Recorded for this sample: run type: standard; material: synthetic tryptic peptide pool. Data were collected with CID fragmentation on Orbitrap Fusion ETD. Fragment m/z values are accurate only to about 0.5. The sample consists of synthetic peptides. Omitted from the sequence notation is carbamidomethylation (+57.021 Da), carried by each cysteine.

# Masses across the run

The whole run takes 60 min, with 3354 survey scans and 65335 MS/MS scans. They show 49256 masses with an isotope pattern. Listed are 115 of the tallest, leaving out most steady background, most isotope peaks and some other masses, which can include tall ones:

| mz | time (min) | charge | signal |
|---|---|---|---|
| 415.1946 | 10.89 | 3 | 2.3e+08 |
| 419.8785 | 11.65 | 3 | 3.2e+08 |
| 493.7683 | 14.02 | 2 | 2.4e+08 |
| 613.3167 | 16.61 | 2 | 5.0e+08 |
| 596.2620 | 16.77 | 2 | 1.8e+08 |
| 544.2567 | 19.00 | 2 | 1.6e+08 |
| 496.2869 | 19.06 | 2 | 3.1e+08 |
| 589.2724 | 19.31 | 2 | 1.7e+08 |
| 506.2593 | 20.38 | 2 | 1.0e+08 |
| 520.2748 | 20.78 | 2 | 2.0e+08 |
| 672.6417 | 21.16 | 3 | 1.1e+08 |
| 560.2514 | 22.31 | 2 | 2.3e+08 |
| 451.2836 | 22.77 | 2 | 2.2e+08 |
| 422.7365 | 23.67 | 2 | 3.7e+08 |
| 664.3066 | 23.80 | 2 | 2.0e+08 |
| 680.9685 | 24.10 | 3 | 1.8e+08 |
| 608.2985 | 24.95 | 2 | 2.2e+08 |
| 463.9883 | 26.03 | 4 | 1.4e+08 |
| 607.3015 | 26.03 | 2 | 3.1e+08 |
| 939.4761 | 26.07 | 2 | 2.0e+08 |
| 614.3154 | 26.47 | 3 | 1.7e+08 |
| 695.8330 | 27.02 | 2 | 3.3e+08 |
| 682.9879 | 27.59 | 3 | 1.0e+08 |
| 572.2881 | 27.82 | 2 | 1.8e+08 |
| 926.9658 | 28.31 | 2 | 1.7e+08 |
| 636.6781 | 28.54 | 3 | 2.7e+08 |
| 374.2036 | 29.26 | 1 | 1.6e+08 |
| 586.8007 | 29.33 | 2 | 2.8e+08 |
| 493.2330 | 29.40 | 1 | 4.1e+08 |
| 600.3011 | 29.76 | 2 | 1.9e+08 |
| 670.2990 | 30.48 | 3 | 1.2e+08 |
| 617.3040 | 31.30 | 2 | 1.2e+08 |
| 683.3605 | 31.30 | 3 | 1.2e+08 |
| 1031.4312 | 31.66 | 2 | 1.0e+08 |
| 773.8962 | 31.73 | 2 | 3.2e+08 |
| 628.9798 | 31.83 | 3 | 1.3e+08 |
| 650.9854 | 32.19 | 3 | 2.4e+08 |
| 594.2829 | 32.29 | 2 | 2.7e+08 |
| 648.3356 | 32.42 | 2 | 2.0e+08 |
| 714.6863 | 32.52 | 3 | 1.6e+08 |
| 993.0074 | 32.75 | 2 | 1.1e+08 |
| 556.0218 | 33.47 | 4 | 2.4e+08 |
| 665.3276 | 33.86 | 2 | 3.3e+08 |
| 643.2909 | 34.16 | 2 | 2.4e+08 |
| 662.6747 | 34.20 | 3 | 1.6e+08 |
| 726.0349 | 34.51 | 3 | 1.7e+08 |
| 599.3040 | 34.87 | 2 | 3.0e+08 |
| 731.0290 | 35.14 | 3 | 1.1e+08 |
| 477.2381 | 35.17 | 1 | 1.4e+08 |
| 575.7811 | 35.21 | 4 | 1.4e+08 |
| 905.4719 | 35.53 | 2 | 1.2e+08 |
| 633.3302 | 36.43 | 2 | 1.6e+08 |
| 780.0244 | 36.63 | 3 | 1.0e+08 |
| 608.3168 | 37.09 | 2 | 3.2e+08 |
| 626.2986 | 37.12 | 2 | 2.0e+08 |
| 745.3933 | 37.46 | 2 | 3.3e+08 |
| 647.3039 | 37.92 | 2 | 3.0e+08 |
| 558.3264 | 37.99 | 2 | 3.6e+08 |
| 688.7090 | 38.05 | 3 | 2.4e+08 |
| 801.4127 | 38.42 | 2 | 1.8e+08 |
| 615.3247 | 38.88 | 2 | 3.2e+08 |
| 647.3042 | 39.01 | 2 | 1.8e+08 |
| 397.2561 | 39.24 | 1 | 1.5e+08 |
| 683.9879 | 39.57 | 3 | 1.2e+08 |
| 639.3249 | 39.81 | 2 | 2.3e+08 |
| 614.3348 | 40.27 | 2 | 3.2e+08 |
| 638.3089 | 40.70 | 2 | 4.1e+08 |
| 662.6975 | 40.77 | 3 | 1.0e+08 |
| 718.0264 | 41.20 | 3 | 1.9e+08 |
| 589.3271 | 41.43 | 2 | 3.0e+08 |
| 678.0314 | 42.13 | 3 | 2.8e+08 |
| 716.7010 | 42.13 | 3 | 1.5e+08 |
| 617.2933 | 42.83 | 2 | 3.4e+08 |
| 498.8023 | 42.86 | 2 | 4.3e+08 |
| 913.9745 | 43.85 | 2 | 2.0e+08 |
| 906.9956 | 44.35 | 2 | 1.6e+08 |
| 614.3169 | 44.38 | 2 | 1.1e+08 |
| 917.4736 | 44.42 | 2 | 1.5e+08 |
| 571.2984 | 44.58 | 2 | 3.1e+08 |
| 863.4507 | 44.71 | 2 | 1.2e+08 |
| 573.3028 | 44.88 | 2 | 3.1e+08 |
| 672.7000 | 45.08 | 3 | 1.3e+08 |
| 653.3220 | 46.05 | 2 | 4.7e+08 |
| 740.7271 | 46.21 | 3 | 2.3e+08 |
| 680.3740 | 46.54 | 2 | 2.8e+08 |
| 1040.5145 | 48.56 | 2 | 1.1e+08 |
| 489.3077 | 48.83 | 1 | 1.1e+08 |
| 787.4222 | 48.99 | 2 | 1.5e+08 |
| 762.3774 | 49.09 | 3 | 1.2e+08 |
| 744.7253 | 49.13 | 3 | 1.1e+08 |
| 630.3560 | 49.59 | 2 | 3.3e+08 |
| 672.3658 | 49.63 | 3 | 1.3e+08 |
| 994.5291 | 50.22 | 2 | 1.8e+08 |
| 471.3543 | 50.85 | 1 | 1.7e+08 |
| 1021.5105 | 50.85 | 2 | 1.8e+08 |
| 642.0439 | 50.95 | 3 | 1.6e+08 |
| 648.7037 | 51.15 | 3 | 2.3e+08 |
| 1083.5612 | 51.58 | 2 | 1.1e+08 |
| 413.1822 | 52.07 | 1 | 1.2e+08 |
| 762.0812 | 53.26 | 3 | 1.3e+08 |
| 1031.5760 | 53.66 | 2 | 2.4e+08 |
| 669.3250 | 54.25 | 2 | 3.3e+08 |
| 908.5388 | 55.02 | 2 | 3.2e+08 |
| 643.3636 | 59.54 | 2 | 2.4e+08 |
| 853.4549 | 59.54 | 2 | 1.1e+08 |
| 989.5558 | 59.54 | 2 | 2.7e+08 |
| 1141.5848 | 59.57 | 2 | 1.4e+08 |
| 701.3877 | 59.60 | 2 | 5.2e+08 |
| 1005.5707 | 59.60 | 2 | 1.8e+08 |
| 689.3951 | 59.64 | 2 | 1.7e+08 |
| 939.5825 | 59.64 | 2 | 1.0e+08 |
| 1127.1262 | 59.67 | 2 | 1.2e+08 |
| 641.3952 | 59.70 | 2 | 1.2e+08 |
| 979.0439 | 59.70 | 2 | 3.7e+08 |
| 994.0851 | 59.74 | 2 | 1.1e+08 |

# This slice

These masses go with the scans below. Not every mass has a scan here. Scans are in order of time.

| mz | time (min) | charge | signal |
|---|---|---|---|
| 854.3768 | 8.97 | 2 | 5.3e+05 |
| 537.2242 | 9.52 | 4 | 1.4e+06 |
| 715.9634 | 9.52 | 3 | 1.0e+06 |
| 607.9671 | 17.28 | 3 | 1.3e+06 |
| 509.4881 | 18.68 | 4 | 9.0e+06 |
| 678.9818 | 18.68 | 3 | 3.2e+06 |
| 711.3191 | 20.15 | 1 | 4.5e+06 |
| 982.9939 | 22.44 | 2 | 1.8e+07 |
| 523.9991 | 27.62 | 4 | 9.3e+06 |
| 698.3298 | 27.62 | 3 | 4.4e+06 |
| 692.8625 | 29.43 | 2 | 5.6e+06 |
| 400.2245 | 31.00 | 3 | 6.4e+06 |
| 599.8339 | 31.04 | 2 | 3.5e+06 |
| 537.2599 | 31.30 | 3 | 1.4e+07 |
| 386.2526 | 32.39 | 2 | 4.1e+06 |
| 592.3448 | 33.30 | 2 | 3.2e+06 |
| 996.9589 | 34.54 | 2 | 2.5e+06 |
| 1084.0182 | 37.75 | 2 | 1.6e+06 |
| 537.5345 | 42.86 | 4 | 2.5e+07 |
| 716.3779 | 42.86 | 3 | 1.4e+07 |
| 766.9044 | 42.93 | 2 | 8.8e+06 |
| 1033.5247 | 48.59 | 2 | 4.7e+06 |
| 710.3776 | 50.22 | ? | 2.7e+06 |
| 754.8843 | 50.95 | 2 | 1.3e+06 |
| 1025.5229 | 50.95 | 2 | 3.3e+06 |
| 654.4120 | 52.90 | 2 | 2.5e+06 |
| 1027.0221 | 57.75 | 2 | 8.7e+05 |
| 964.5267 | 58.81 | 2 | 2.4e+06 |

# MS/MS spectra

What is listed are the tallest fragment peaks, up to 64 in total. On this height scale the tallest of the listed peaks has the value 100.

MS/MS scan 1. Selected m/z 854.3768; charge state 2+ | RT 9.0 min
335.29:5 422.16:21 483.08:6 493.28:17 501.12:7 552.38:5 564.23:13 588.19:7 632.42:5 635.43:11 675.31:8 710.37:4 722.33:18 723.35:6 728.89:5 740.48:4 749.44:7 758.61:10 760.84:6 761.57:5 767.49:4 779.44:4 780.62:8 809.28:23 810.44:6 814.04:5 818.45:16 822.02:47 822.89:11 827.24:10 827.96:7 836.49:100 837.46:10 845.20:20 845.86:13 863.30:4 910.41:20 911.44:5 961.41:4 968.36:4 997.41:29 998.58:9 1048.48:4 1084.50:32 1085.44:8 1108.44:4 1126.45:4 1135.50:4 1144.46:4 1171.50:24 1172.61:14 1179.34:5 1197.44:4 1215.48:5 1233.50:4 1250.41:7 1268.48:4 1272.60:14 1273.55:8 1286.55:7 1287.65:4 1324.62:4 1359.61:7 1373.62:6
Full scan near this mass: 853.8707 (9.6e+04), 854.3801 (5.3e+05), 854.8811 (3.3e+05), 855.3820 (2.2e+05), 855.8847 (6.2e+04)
Proposed peptide: SSSSSTSSSTSSAAASSTK
Probability: 0.99
Close rivals: none in contention
Assignments:
m/z 1084.50: y12
m/z 997.41: y11
m/z 1171.50: y13
m/z 809.28: y9
m/z 422.16: y4
m/z 910.41: y10
m/z 845.20: p-H2O^2
m/z 722.33: y8
m/z 493.28: y5
m/z 1172.61: y13 13C
m/z 1272.60: y14
m/z 564.23: y6
m/z 635.43: y7
m/z 998.58: y11 13C
m/z 1085.44: y12 13C
m/z 1273.55: y14 13C
m/z 1286.55: b15
m/z 1359.61: y15
m/z 1373.62: b16
m/z 723.35: y8 13C
m/z 810.44: y9 13C
m/z 1215.48: b14
m/z 911.44: y10 13C
m/z 335.29: y3
m/z 1268.48: b15-H2O
m/z 1287.65: b15 13C
m/z 968.36: b11-H2O
m/z 1126.45: b13-H2O
m/z 1197.44: b14-H2O
m/z 1144.46: b13
m/z 767.49: y17^2

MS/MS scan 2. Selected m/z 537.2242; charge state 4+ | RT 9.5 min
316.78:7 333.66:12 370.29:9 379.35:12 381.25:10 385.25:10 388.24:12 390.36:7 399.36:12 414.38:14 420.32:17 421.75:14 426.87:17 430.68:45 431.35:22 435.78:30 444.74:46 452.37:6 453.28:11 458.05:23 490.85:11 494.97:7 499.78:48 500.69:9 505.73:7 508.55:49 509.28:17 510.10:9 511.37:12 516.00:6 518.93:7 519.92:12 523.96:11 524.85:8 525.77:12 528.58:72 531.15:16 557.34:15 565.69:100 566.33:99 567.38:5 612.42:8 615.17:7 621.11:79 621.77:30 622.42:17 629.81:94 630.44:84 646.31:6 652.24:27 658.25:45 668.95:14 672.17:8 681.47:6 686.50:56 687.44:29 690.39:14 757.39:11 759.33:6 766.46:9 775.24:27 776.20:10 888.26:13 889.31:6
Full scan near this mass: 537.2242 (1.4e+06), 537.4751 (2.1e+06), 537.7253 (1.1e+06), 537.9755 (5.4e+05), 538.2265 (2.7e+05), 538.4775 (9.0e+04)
Proposed peptide: SSEHSSCLQDQQSDHSGEK
Probability: 0.99
Close rivals: none in contention
Assignments:
m/z 565.69: y10^2
m/z 629.81: y11^2
m/z 686.50: y12^2
m/z 508.55: y9^2
m/z 658.25: y17^3
m/z 775.24: b7
m/z 420.32: y4
m/z 557.34: y5
m/z 888.26: b8
m/z 388.24: b7^2
m/z 757.39: b7-H2O or y13-H2O^2
m/z 776.20: b7 13C
m/z 766.46: y13^2
m/z 672.17: y6
m/z 889.31: b8 13C
m/z 759.33: y7

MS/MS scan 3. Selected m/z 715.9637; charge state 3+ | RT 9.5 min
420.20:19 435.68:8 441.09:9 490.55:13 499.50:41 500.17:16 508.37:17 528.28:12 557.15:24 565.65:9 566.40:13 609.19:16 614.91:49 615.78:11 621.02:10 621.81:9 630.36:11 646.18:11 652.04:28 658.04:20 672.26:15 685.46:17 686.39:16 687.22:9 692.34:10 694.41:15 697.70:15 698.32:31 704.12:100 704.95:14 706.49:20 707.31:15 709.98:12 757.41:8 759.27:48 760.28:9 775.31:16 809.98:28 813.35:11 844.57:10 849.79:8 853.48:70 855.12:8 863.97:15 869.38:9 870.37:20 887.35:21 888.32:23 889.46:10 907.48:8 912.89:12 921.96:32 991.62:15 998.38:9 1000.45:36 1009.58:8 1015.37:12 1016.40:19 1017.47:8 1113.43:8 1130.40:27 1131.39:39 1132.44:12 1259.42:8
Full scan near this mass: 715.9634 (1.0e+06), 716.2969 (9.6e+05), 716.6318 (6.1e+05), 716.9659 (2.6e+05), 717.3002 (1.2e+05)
Same neutral mass as scan 2, at another charge and at about the same time. Shared peaks include scan 2's b7, b8, y4, y6, y7, y9^2 and y10^2.
Proposed peptide: SSEHSSCLQDQQSDHSGEK
Probability: 0.99
Close rivals: none in contention
Assignments:
m/z 853.48: y15^2
m/z 614.91: y16^3
m/z 759.27: y7
m/z 1131.39: b10
m/z 1000.45: b18^2
m/z 921.96: y16^2
m/z 809.98: y14^2
m/z 1130.40: y10
m/z 557.15: y5 or b10-H2O^2
m/z 888.32: b8
m/z 887.35: y8
m/z 870.37: b8-H2O or y8-NH3
m/z 420.20: y4
m/z 1016.40: b9
m/z 508.37: y9^2
m/z 775.31: b7
m/z 863.97: b15^2
m/z 694.41: b12^2
m/z 672.26: y6
m/z 566.40: b10^2
m/z 528.28: b5
m/z 1132.44: b10 13C
m/z 709.98: p-H2O^3
m/z 1015.37: y9
m/z 630.36: b11^2
m/z 889.46: b8 13C
m/z 565.65: y10^2
m/z 441.09: b4
m/z 760.28: y7 13C
m/z 998.38: b9-H2O or y9-NH3
m/z 869.38: y8-H2O
m/z 907.48: b16^2
m/z 1259.42: b11
m/z 1017.47: b9 13C

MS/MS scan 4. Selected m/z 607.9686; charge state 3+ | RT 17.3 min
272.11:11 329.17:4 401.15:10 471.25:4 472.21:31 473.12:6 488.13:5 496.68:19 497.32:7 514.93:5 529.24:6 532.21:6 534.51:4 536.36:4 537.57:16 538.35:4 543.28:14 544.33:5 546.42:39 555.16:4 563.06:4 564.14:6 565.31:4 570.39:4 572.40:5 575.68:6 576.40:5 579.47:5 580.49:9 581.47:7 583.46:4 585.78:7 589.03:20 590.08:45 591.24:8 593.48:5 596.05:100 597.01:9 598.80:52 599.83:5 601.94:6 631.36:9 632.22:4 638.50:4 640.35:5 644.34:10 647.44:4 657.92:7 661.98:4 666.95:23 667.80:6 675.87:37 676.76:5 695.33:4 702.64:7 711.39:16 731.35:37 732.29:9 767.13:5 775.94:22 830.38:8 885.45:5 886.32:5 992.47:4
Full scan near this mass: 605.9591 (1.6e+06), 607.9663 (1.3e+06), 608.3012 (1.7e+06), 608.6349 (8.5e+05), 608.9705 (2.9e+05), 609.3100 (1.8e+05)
Proposed peptide: AHNQVAADNAVSTAAEPR
Probability: 0.90
Close rivals: none in contention
Assignments:
m/z 590.08: b12^2
m/z 546.42: b11^2
m/z 675.87: b14^2
m/z 731.35: y7
m/z 472.21: y4
m/z 666.95: b14-H2O^2
m/z 775.94: b16^2
m/z 496.68: b10^2
m/z 711.39: b15^2
m/z 543.28: y5
m/z 272.11: y2
m/z 401.15: y3
m/z 644.34: y6
m/z 631.36: b13-H2O^2
m/z 732.29: y7 13C
m/z 830.38: y8
m/z 473.12: y4 13C
m/z 532.21: b5-H2O
m/z 640.35: b13^2
m/z 544.33: y5 13C
m/z 992.47: b10

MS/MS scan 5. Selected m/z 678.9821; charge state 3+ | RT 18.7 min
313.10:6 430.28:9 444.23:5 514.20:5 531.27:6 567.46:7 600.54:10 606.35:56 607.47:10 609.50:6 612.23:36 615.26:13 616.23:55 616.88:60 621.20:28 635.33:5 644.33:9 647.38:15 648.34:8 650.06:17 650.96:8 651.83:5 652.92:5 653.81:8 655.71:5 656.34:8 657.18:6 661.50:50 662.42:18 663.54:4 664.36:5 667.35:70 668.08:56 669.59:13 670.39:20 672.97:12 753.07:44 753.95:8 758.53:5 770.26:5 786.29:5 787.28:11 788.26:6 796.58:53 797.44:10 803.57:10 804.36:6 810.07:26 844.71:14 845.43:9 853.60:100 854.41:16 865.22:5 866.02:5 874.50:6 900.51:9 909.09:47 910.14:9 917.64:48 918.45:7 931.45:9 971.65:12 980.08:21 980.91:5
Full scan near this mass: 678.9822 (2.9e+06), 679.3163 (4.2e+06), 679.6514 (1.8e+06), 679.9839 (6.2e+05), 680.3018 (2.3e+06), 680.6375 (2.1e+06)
Proposed peptide: SNQNSCLPSHELTHPGEK
Probability: 0.99
Close rivals: none in contention
Assignments:
m/z 853.60: y15^2
m/z 668.08: y6
m/z 616.23: y11^2
m/z 796.58: y14^2
m/z 917.64: y16^2
m/z 753.07: y13^2
m/z 612.23: y16^3
m/z 787.28: b7-NH3 or y14-H2O^2
m/z 803.57: b14^2
m/z 430.28: y4
m/z 567.46: y5
m/z 313.10: b3-NH3
m/z 531.27: b5
m/z 514.20: b5-NH3
m/z 444.23: b4
m/z 786.29: b7-H2O

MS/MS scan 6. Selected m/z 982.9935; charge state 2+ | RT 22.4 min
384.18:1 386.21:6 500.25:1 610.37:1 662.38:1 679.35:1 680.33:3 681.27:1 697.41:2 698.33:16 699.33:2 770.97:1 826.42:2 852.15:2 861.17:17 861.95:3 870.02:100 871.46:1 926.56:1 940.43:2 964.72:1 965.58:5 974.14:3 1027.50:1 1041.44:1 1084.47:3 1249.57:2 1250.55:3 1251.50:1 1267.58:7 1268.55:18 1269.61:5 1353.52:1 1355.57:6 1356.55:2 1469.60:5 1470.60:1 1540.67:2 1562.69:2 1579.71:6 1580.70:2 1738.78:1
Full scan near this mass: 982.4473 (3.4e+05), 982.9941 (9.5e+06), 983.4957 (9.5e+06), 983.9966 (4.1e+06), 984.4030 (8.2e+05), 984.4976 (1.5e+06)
Proposed peptide: LLPTANSPSGSNQPTNPNR
Probability: 0.99
Close rivals: none in contention
Assignments:
m/z 870.02: y17^2
m/z 1268.55: y12
m/z 861.17: y17-H2O^2
m/z 698.33: y6
m/z 1267.58: b13
m/z 386.21: y3
m/z 1355.57: y13
m/z 1579.71: b16
m/z 1469.60: y14
m/z 1269.61: y12 13C
m/z 1084.47: y10
m/z 974.14: p-H2O^2
m/z 699.33: y6 13C
m/z 826.42: y7
m/z 1580.70: b16 13C
m/z 940.43: y8
m/z 1356.55: y13 13C
m/z 1249.57: b13-H2O
m/z 679.35: b7-H2O
m/z 500.25: y4
m/z 1470.60: y14 13C
m/z 610.37: b6

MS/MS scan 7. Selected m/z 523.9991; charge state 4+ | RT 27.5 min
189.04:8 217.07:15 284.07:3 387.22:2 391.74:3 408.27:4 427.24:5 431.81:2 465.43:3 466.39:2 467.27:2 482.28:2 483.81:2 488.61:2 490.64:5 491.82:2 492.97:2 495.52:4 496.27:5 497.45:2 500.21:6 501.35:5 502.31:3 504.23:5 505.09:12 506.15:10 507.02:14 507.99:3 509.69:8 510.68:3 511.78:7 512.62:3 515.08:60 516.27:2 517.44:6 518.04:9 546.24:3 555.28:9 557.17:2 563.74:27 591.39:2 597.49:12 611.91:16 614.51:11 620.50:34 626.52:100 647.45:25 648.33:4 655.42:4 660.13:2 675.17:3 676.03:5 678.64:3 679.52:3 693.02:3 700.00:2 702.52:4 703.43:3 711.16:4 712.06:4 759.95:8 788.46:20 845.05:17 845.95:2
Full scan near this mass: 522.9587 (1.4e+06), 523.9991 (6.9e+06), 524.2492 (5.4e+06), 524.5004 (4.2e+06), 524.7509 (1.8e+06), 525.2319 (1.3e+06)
Proposed peptide: SESTLGPQALELEHCHER
Probability: 0.99
Close rivals: none in contention
Assignments:
m/z 626.52: y16^3
m/z 620.50: y16-H2O^3
m/z 563.74: y14^3
m/z 647.45: y10^2
m/z 788.46: y13^2
m/z 845.05: y14^2
m/z 611.91: y9^2
m/z 217.07: b2
m/z 507.02: y12^3
m/z 597.49: y15^3 or b16^3
m/z 518.04: b5
m/z 555.28: y8^2
m/z 189.04: a2

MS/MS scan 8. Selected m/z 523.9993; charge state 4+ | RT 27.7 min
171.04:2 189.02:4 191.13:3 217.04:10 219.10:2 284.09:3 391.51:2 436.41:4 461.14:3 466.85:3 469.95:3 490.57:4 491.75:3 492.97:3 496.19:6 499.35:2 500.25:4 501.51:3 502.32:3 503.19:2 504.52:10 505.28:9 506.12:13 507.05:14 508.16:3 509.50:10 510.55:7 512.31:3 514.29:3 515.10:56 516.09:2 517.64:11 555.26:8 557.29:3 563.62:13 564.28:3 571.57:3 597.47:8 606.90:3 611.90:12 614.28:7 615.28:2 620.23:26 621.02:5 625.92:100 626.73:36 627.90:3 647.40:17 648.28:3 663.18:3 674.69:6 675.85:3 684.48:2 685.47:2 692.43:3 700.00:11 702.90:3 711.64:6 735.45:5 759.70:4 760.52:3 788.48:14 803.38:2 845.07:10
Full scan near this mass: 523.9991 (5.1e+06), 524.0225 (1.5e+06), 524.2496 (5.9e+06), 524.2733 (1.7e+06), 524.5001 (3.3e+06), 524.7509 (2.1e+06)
Same precursor as scan 7 and at about the same time. Recurring here: scan 7's b2, y8^2, y9^2, y10^2, y12^3, y13^2, y14^2 and y14^3.
Proposed peptide: SESTLGPQALELEHCHER
Probability: 0.99
Close rivals: none in contention
Assignments:
m/z 647.40: y10^2
m/z 788.48: y13^2
m/z 507.05: y12^3
m/z 563.62: y14^3
m/z 611.90: y9^2
m/z 217.04: b2
m/z 845.07: y14^2
m/z 597.47: y15^3 or b16^3
m/z 555.26: y8^2
m/z 500.25: b5-H2O

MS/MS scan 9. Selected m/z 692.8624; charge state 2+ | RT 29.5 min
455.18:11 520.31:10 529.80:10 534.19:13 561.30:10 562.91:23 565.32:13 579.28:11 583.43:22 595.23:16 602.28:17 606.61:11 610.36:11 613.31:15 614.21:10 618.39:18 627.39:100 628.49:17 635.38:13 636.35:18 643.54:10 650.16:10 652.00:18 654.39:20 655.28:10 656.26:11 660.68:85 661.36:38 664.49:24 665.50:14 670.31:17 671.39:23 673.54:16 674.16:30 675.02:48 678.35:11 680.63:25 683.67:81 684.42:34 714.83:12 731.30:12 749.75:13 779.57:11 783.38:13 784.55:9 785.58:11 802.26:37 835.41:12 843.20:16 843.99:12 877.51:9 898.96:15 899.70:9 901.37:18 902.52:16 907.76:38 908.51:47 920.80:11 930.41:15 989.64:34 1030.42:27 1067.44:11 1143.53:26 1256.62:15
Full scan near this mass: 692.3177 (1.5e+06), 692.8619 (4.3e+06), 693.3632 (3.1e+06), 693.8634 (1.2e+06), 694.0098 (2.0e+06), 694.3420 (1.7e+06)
Proposed peptide: KLIEVAEM[+15.9949]HGEL
Probability: 0.99
Close rivals: none in contention
Assignments:
m/z 627.39: b11^2
m/z 683.67: p-H2O^2
m/z 802.26: y7
m/z 1030.42: y9
m/z 1143.53: y10
m/z 583.43: b5
m/z 654.39: b6
m/z 901.37: y8
m/z 636.35: b6-H2O
m/z 602.28: y5
m/z 1256.62: y11
m/z 930.41: b8
m/z 783.38: b7
m/z 565.32: b5-H2O
m/z 731.30: y6
m/z 1067.44: b9
m/z 455.18: y4
m/z 655.28: b6 13C
m/z 784.55: b7 13C

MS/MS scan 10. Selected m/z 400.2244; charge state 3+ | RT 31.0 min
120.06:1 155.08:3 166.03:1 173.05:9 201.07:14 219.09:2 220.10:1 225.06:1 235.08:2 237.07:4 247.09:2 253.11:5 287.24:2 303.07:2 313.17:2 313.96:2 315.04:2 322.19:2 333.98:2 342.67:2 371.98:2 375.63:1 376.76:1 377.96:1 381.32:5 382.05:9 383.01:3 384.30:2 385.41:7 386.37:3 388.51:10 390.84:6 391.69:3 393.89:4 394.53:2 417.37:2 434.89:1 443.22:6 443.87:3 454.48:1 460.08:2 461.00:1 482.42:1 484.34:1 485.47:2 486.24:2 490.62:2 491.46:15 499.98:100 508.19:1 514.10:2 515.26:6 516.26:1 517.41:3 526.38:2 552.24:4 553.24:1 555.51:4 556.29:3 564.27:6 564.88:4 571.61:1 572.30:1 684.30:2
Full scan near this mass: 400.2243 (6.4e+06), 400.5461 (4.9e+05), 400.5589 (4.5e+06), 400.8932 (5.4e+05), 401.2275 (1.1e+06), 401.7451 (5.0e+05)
Proposed peptide: AELNKQIVHF
Probability: 0.99
Close rivals: none in contention
Assignments:
m/z 499.98: y8^2
m/z 491.46: y8-NH3^2
m/z 201.07: b2
m/z 173.05: a2
m/z 443.22: y7^2
m/z 515.26: y4
m/z 564.27: y9^2
m/z 517.41: b9^2
m/z 303.07: y2
m/z 322.19: y5^2
m/z 684.30: b6
m/z 342.67: b6^2
m/z 516.26: y4 13C

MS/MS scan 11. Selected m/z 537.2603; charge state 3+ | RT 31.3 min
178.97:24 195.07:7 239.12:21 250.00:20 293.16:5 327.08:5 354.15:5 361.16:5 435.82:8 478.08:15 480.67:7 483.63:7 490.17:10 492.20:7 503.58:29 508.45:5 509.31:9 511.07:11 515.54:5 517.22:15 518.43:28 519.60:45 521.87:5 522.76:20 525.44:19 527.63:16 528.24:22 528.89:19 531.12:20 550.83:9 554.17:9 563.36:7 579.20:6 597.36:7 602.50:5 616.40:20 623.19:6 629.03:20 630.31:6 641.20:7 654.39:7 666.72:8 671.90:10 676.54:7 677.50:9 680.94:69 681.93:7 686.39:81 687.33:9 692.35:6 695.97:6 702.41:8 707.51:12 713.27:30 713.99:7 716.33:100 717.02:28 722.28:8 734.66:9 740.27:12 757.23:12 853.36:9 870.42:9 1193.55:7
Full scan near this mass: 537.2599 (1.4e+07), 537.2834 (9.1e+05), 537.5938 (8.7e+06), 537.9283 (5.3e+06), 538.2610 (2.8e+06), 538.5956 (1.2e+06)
Proposed peptide: THDAESVLKHLEAC
Probability: 0.99
Close rivals: none in contention
Assignments:
m/z 716.33: b13^2
m/z 686.39: y12^2
m/z 680.94: b12^2
m/z 503.58: y13^3
m/z 178.97: y1
m/z 239.12: b2
m/z 616.40: b11^2
m/z 250.00: y2
m/z 629.03: y11^2
m/z 528.89: y9^2
m/z 478.08: b13^3
m/z 757.23: y6
m/z 740.27: b7
m/z 707.51: b13-H2O^2
m/z 671.90: b12-H2O^2
m/z 550.83: b10-H2O^2
m/z 554.17: b5
m/z 870.42: y7
m/z 677.50: y12-H2O^2
m/z 853.36: b8
m/z 435.82: y7^2
m/z 722.28: b7-H2O
m/z 492.20: y4
m/z 641.20: b6
m/z 623.19: b6-H2O
m/z 354.15: b3

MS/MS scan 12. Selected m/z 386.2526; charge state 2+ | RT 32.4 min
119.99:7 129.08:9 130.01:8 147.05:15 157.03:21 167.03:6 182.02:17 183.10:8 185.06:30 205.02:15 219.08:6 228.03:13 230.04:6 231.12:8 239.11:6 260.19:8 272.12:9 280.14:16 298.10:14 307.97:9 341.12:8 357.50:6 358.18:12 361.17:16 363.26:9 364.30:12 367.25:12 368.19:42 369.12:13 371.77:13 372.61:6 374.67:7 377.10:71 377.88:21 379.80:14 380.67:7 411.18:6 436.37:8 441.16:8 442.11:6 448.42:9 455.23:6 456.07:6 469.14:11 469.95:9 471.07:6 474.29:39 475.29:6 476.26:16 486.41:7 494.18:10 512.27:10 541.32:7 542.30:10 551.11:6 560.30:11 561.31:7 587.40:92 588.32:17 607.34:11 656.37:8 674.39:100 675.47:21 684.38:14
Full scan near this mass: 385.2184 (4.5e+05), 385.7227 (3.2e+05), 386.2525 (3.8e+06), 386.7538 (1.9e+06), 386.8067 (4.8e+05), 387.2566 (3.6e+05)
Proposed peptide: PSIITLK
Probability: 0.99
Close rivals: none in contention
Assignments:
m/z 674.39: y6
m/z 587.40: y5
m/z 377.10: p-H2O^2
m/z 474.29: y4
m/z 185.06: b2
m/z 675.47: y6 13C
m/z 157.03: a2
m/z 588.32: y5 13C
m/z 280.14: b3-H2O
m/z 361.17: y3
m/z 147.05: y1
m/z 298.10: b3
m/z 607.34: b6-H2O
m/z 512.27: b5
m/z 494.18: b5-H2O
m/z 129.08: y1-H2O
m/z 656.37: y6-H2O
m/z 260.19: y2
m/z 411.18: b4
m/z 167.03: b2-H2O
m/z 475.29: y4 13C

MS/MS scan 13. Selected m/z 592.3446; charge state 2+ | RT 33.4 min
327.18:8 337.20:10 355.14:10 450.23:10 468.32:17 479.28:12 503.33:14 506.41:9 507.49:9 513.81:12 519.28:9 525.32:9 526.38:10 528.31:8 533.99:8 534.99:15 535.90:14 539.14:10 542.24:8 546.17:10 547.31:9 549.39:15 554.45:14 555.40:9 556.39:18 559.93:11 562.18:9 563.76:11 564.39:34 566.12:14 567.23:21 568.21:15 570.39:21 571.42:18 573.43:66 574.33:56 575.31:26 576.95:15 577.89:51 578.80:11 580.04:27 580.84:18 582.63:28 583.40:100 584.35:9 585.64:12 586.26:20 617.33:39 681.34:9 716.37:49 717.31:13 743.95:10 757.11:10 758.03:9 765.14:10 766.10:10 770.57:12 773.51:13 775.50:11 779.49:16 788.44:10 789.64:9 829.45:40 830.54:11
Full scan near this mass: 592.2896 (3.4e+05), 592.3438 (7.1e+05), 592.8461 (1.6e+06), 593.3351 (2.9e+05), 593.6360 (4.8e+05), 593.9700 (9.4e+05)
Proposed peptide: PGSILVNTNLR
Probability: 0.90
Close rivals: none in contention
Assignments:
m/z 583.40: p-H2O^2
m/z 716.37: y6
m/z 829.45: y7
m/z 617.33: y5
m/z 567.23: b6
m/z 468.32: b5
m/z 503.33: y4
m/z 717.31: y6 13C
m/z 830.54: y7 13C
m/z 355.14: b4
m/z 337.20: b4-H2O
m/z 450.23: b5-H2O
m/z 681.34: b7
m/z 327.18: a4

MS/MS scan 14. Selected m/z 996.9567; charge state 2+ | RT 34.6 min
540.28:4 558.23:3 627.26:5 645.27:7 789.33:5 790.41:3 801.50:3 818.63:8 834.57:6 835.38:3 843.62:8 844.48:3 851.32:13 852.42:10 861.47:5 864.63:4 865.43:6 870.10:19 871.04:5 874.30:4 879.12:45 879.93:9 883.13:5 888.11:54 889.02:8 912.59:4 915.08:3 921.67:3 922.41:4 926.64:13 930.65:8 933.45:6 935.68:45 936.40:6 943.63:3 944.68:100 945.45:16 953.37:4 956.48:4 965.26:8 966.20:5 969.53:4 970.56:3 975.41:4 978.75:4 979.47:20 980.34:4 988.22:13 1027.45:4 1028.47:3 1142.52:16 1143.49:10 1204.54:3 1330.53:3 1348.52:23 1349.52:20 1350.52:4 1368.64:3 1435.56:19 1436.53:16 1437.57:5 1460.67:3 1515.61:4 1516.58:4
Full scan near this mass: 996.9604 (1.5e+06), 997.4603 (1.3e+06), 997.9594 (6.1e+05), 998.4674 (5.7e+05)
Proposed peptide: DLESLSPREDPEM[+15.9949]STALS
Probability: 0.99
Close rivals: none in contention
Assignments:
m/z 944.68: b17^2
m/z 888.11: b16^2
m/z 1348.52: y12
m/z 1349.52: y12 13C
m/z 1435.56: y13
m/z 1436.53: y13 13C
m/z 1142.52: b10
m/z 851.32: y8
m/z 988.22: p-H2O^2
m/z 1143.49: b10 13C
m/z 930.65: y17-H2O^2
m/z 645.27: b6
m/z 627.26: b6-H2O
m/z 1027.45: b9
m/z 1516.58: b13 13C
m/z 540.28: b5-H2O
m/z 1515.61: b13
m/z 1368.64: b12
m/z 558.23: b5
m/z 1330.53: y12-H2O
m/z 1028.47: b9 13C

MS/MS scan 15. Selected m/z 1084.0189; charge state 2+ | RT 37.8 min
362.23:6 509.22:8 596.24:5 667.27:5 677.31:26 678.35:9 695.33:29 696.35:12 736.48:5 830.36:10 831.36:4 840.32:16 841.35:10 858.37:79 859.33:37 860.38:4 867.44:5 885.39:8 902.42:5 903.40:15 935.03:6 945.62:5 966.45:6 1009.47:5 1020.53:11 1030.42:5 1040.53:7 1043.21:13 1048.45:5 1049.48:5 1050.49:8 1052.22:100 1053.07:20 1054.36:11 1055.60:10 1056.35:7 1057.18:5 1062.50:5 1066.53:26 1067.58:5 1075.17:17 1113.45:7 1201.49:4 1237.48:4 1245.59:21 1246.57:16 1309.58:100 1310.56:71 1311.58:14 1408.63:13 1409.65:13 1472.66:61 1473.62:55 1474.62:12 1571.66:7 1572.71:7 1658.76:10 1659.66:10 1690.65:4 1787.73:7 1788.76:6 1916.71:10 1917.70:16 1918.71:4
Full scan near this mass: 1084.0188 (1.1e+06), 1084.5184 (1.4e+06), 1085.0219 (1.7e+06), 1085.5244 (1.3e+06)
Proposed peptide: HLEESVYPVM[+15.9949]TEEEFALK
Probability: 0.99
Close rivals: none in contention
Assignments:
m/z 1309.58: y11
m/z 858.37: b7
m/z 1310.56: y11 13C
m/z 1472.66: y12
m/z 1473.62: y12 13C
m/z 859.33: b7 13C
m/z 695.33: b6
m/z 677.31: b6-H2O
m/z 1075.17: p-H2O^2
m/z 840.32: b7-H2O
m/z 696.35: b6 13C
m/z 1054.36: b9
m/z 1658.76: y14
m/z 1916.71: y16
m/z 1659.66: y14 13C
m/z 830.36: a7
m/z 841.35: b7-H2O 13C
m/z 678.35: b6-H2O 13C
m/z 885.39: y15-H2O^2
m/z 509.22: b4
m/z 1113.45: y9
m/z 1571.66: y13
m/z 1572.71: y13 13C
m/z 1787.73: y15
m/z 362.23: b3-H2O
m/z 1788.76: y15 13C
m/z 966.45: y8
m/z 736.48: y6
m/z 667.27: a6
m/z 596.24: b5
m/z 1201.49: b10

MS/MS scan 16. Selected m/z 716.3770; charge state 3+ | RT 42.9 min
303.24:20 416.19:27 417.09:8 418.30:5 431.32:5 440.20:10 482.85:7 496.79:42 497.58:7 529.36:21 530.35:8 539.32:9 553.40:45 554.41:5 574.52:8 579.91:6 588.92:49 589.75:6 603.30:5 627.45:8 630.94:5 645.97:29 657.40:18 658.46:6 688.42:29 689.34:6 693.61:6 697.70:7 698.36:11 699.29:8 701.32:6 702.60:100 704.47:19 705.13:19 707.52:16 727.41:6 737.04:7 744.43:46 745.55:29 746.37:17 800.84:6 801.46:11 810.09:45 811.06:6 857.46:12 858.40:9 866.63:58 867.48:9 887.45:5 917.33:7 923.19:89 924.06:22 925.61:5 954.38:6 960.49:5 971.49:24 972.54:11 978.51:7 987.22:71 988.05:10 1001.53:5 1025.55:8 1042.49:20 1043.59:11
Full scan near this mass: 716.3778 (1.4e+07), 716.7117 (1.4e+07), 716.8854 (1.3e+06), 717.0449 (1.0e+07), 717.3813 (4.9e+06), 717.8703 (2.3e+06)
Proposed peptide: HCSANHTALIANLSQILQR
Probability: 0.99
Close rivals: none in contention
Assignments:
m/z 702.60: b13^2
m/z 923.19: b17^2
m/z 987.22: b18^2
m/z 866.63: b16^2
m/z 588.92: b11^2
m/z 744.43: y6
m/z 553.40: b10^2
m/z 810.09: b15^2
m/z 496.79: b9^2
m/z 745.55: y6 13C
m/z 645.97: b12^2
m/z 416.19: y3
m/z 971.49: y8
m/z 529.36: y4
m/z 303.24: y2
m/z 1042.49: y9
m/z 657.40: y5
m/z 857.46: y7
m/z 972.54: y8 13C
m/z 1043.59: y9 13C
m/z 440.20: b8^2
m/z 1025.55: y9-NH3
m/z 530.35: y4 13C
m/z 417.09: y3 13C
m/z 727.41: y6-NH3
m/z 658.46: y5 13C
m/z 925.61: y17^2

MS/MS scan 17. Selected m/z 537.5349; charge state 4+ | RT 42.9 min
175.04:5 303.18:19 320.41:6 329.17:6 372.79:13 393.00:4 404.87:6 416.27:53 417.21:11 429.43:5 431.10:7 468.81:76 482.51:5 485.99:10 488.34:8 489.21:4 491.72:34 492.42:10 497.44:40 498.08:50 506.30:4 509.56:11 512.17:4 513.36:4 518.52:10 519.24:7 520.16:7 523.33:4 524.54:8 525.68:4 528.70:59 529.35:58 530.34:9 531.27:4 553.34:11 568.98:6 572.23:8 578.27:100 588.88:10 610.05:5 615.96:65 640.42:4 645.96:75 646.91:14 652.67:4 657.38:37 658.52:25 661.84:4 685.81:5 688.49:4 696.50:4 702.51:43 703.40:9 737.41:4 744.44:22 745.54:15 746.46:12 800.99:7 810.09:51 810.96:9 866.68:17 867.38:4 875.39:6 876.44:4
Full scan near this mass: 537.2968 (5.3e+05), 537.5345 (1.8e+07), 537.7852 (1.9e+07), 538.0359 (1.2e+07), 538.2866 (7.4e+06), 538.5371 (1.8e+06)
The same neutral mass as scan 16, at another charge and at about the same time. Shared peaks include that scan's b13^2, b15^2, b16^2, y2, y3, y4, y5 and y6.
Proposed peptide: HCSANHTALIANLSQILQR
Probability: 0.99
Close rivals: none in contention
Assignments:
m/z 578.27: y10^2 or b16^3
m/z 468.81: b13^3
m/z 645.96: b12^2
m/z 615.96: b17^3
m/z 529.35: y4
m/z 416.27: y3
m/z 810.09: b15^2
m/z 702.51: b13^2
m/z 657.38: y5
m/z 744.44: y6
m/z 303.18: y2
m/z 866.68: b16^2
m/z 372.79: y6^2
m/z 553.34: b10^2
m/z 417.21: y3 13C
m/z 588.88: b11^2
m/z 530.34: y4 13C
m/z 329.17: y5^2
m/z 175.04: y1
m/z 640.42: y5-NH3

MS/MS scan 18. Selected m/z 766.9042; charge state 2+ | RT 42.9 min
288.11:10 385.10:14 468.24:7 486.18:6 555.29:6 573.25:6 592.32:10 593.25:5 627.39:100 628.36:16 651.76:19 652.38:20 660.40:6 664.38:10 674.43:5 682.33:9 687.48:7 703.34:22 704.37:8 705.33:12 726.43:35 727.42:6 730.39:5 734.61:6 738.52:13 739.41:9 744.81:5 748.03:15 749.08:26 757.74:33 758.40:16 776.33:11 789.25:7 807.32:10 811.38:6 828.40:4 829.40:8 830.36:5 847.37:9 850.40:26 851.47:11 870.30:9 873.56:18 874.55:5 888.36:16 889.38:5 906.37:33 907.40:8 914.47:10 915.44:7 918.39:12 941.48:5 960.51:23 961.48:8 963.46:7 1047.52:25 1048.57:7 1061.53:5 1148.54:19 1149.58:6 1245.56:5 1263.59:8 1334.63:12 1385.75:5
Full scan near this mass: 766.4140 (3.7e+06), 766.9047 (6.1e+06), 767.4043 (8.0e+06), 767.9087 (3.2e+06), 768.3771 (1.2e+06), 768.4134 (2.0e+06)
Proposed peptide: PTADTSSFVPLELR
Probability: 0.99
Close rivals: none in contention
Assignments:
m/z 627.39: y5
m/z 726.43: y6
m/z 906.37: b9
m/z 757.74: p-H2O^2
m/z 1047.52: y9
m/z 960.51: y8
m/z 1148.54: y10
m/z 873.56: y7
m/z 628.36: y5 13C
m/z 888.36: b9-H2O
m/z 385.10: b4
m/z 1334.63: y12
m/z 288.11: y2
m/z 807.32: b8
m/z 961.48: y8 13C
m/z 1263.59: y11
m/z 907.40: b9 13C
m/z 1048.57: y9 13C
m/z 789.25: b8-H2O
m/z 468.24: b5-H2O
m/z 573.25: b6
m/z 660.40: b7
m/z 727.42: y6 13C
m/z 486.18: b5
m/z 1149.58: y10 13C
m/z 555.29: b6-H2O
m/z 874.55: y7 13C

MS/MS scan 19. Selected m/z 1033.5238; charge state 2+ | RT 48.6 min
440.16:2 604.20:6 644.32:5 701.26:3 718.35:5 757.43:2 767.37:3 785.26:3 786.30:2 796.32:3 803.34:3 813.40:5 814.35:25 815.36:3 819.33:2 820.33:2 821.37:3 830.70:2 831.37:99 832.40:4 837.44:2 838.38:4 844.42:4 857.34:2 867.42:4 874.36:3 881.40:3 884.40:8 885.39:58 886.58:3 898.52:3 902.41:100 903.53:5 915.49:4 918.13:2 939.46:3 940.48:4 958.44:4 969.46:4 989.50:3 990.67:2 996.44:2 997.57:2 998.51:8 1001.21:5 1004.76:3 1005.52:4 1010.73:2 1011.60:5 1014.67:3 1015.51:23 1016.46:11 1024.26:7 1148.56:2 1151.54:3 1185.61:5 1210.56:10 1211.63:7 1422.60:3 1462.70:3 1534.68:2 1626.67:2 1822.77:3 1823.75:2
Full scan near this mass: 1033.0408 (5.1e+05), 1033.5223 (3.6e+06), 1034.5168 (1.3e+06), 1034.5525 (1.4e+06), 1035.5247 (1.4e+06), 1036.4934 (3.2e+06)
Proposed peptide: DVM[+15.9949]LENYGNVASLGFPVPK
Probability: 0.90
Close rivals: none in contention
Assignments:
m/z 604.20: b5
m/z 718.35: b6
m/z 644.32: y6
m/z 1185.61: y12
m/z 915.49: y9
m/z 844.42: y8
m/z 1014.67: y10
m/z 1822.77: b17
m/z 1422.60: b13
m/z 701.26: b6-NH3
m/z 881.40: b7
m/z 1151.54: b10
m/z 898.52: y9-NH3
m/z 796.32: y15^2
m/z 1626.67: b15
m/z 997.57: y10-NH3
m/z 440.16: y4
m/z 1823.75: b17 13C
m/z 757.43: y7

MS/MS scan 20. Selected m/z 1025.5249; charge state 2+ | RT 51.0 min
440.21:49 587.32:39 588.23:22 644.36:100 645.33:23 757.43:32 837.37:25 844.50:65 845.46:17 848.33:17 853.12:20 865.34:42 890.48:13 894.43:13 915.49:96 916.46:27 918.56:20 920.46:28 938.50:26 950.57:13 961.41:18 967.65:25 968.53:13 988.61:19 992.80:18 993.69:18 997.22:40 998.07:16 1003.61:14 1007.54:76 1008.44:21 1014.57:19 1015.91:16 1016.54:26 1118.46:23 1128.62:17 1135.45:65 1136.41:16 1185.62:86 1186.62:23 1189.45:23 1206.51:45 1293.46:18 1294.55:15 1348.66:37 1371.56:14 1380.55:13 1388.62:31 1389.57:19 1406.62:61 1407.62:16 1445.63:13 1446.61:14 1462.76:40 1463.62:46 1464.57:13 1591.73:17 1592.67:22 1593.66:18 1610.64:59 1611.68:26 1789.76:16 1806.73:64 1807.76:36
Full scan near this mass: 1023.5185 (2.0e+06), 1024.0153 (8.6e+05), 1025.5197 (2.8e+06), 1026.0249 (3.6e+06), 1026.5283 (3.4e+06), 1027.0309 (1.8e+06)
Relative to scan 19, the neutral mass is about 16.00 Da lighter. The peaks in common include scan 19's y4, y6, y7, y8, y9, y10 and y12. Shifted by that mass: scan 19's b5 to 588.23, b7 to 865.34, b10 to 1135.45, b13 to 1406.62, b15 to 1610.64.
Proposed peptide: DVMLENYGNVASLGFPVPK
Probability: 0.99
Close rivals: none in contention
Assignments:
m/z 644.36: y6
m/z 915.49: y9
m/z 1185.62: y12
m/z 1135.45: b10
m/z 844.50: y8
m/z 1806.73: b17
m/z 1406.62: b13
m/z 1610.64: b15
m/z 440.21: y4
m/z 1463.62: b14
m/z 1206.51: b11
m/z 865.34: b7
m/z 1462.76: y14
m/z 587.32: y5
m/z 1348.66: y13
m/z 1807.76: b17 13C
m/z 757.43: y7
m/z 1388.62: b13-H2O
m/z 916.46: y9 13C
m/z 1611.68: b15 13C
m/z 1016.54: p-H2O^2
m/z 837.37: a7
m/z 1186.62: y12 13C
m/z 1189.45: b11-NH3
m/z 1118.46: b10-NH3
m/z 645.33: y6 13C
m/z 1592.67: b15-H2O
m/z 588.23: b5
m/z 853.12: y16^2
m/z 918.56: y17^2
m/z 1014.57: y10
m/z 1293.46: b12
m/z 845.46: y8 13C
m/z 848.33: b7-NH3
m/z 1591.73: y15
m/z 1128.62: y11
m/z 1407.62: b13 13C
m/z 1789.76: b17-NH3
m/z 1136.41: b10 13C
m/z 1294.55: b12 13C
m/z 1446.61: b14-NH3
m/z 1464.57: b14 13C
m/z 1445.63: b14-H2O
m/z 894.43: a8

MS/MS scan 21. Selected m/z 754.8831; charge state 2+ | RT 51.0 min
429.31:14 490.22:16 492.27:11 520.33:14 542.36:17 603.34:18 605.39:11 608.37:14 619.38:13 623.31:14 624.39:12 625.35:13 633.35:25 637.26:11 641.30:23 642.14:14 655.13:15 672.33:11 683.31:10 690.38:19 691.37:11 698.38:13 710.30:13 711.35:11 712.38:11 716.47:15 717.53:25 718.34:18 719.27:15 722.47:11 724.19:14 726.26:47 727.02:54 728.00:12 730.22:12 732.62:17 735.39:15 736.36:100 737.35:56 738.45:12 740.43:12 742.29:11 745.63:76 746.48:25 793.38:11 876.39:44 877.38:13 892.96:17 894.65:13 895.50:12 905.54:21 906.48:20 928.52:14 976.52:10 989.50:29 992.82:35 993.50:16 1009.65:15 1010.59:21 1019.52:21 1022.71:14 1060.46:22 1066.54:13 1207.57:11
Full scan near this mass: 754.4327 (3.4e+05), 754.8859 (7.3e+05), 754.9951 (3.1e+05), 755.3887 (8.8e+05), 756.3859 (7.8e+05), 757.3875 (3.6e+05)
Proposed peptide: SLTTSISESLDMPK
Probability: 0.85
Close rivals: none in contention
Assignments:
m/z 745.63: p-H2O^2
m/z 1019.52: y9 or b10
m/z 906.48: y8 or b9
m/z 690.38: y6 or b7
m/z 603.34: y5 or b6
m/z 490.22: y4 or b5
m/z 1207.57: y11
m/z 672.33: b7-H2O or y6-H2O

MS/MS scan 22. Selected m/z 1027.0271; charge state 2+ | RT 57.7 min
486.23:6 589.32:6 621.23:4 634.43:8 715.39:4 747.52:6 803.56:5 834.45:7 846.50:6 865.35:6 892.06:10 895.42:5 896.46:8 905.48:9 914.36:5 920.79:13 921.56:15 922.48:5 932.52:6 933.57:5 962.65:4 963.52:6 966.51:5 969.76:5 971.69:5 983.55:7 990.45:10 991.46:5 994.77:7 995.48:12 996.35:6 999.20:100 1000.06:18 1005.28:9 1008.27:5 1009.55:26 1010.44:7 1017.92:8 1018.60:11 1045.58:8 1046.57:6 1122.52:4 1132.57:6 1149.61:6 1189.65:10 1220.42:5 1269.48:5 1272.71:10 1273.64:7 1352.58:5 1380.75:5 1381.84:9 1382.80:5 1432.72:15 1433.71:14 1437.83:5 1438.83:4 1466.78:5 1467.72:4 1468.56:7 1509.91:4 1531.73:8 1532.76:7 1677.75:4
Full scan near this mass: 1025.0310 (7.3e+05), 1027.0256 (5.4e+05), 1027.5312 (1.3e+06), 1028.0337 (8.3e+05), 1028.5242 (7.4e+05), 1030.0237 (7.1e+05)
Proposed peptide: DCFVVCGGILETILVETK
Probability: 0.90
Close rivals: none in contention
Assignments:
m/z 1432.72: y13
m/z 1433.71: y13 13C
m/z 1272.71: y12
m/z 990.45: b9-H2O
m/z 1045.58: y9
m/z 1531.73: y14
m/z 1273.64: y12 13C
m/z 1532.76: y14 13C
m/z 932.52: y8
m/z 589.32: y5
m/z 1046.57: y9 13C
m/z 1008.27: b9
m/z 991.46: b9-H2O 13C
m/z 803.56: y7
m/z 895.42: b8
m/z 933.57: y8 13C
m/z 621.23: b5

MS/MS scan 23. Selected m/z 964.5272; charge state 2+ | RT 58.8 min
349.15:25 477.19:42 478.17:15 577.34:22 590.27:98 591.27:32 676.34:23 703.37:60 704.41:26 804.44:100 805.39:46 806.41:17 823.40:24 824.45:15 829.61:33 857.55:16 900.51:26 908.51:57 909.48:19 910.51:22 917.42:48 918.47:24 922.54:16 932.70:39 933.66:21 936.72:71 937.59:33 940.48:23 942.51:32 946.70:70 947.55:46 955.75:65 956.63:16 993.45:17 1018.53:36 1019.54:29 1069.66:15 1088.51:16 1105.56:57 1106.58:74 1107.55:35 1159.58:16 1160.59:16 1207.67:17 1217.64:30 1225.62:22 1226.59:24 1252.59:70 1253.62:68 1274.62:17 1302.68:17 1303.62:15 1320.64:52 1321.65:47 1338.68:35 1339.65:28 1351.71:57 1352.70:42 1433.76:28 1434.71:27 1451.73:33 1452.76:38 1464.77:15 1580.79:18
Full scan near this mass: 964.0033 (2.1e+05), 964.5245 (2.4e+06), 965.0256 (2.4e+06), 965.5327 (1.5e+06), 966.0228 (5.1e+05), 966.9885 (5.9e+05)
Proposed peptide: AYSAAIVFSTLTLLQDSK
Probability: 0.99
Close rivals: none in contention
Assignments:
m/z 804.44: y7
m/z 590.27: y5
m/z 1106.58: b11-H2O
m/z 1252.59: y11
m/z 1253.62: y11 13C
m/z 955.75: p-H2O^2
m/z 703.37: y6
m/z 1351.71: y12
m/z 1105.56: y10
m/z 1320.64: b13-H2O
m/z 917.42: y8
m/z 1321.65: b13-H2O 13C
m/z 805.39: y7 13C
m/z 477.19: y4
m/z 1352.70: y12 13C
m/z 1018.53: y9
m/z 1107.55: b11-H2O 13C
m/z 1338.68: b13
m/z 1451.73: b14
m/z 591.27: y5 13C
m/z 1019.54: y9 13C
m/z 1339.65: b13 13C
m/z 1433.76: b14-H2O
m/z 1434.71: b14-H2O 13C
m/z 900.51: y8-NH3
m/z 704.41: y6 13C
m/z 349.15: y3
m/z 823.40: b8
m/z 918.47: y8 13C
m/z 676.34: b7
m/z 910.51: b9
m/z 1225.62: b12
m/z 577.34: b6
m/z 1207.67: b12-H2O
m/z 993.45: b10-H2O
m/z 1088.51: y10-NH3
m/z 478.17: y4 13C
m/z 1464.77: y13
m/z 824.45: b8 13C

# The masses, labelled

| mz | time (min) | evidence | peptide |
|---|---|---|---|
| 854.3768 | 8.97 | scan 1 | SSSSSTSSSTSSAAASSTK |
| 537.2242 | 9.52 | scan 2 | SSEHSSCLQDQQSDHSGEK |
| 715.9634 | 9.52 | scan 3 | SSEHSSCLQDQQSDHSGEK |
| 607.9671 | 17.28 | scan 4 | AHNQVAADNAVSTAAEPR |
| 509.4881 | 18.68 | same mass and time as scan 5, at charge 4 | SNQNSCLPSHELTHPGEK |
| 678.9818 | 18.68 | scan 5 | SNQNSCLPSHELTHPGEK |
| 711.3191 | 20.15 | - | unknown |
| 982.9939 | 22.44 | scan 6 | LLPTANSPSGSNQPTNPNR |
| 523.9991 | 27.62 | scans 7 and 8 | SESTLGPQALELEHCHER |
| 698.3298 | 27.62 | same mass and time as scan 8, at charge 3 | SESTLGPQALELEHCHER |
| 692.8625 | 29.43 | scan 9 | KLIEVAEM[+15.9949]HGEL |
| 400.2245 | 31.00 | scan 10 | AELNKQIVHF |
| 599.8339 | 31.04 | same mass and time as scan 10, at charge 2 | AELNKQIVHF |
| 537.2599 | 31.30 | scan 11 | THDAESVLKHLEAC |
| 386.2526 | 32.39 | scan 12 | PSIITLK |
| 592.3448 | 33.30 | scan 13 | PGSILVNTNLR |
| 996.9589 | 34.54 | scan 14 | DLESLSPREDPEM[+15.9949]STALS |
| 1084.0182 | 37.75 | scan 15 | HLEESVYPVM[+15.9949]TEEEFALK |
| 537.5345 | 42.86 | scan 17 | HCSANHTALIANLSQILQR |
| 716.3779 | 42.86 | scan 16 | HCSANHTALIANLSQILQR |
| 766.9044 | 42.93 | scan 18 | PTADTSSFVPLELR |
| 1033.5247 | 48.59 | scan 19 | DVM[+15.9949]LENYGNVASLGFPVPK |
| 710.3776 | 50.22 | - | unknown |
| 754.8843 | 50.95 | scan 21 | SLTTSISESLDMPK |
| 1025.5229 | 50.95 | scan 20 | DVMLENYGNVASLGFPVPK |
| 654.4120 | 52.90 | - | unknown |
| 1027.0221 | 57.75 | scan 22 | DCFVVCGGILETILVETK |
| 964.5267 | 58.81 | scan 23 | AYSAAIVFSTLTLLQDSK |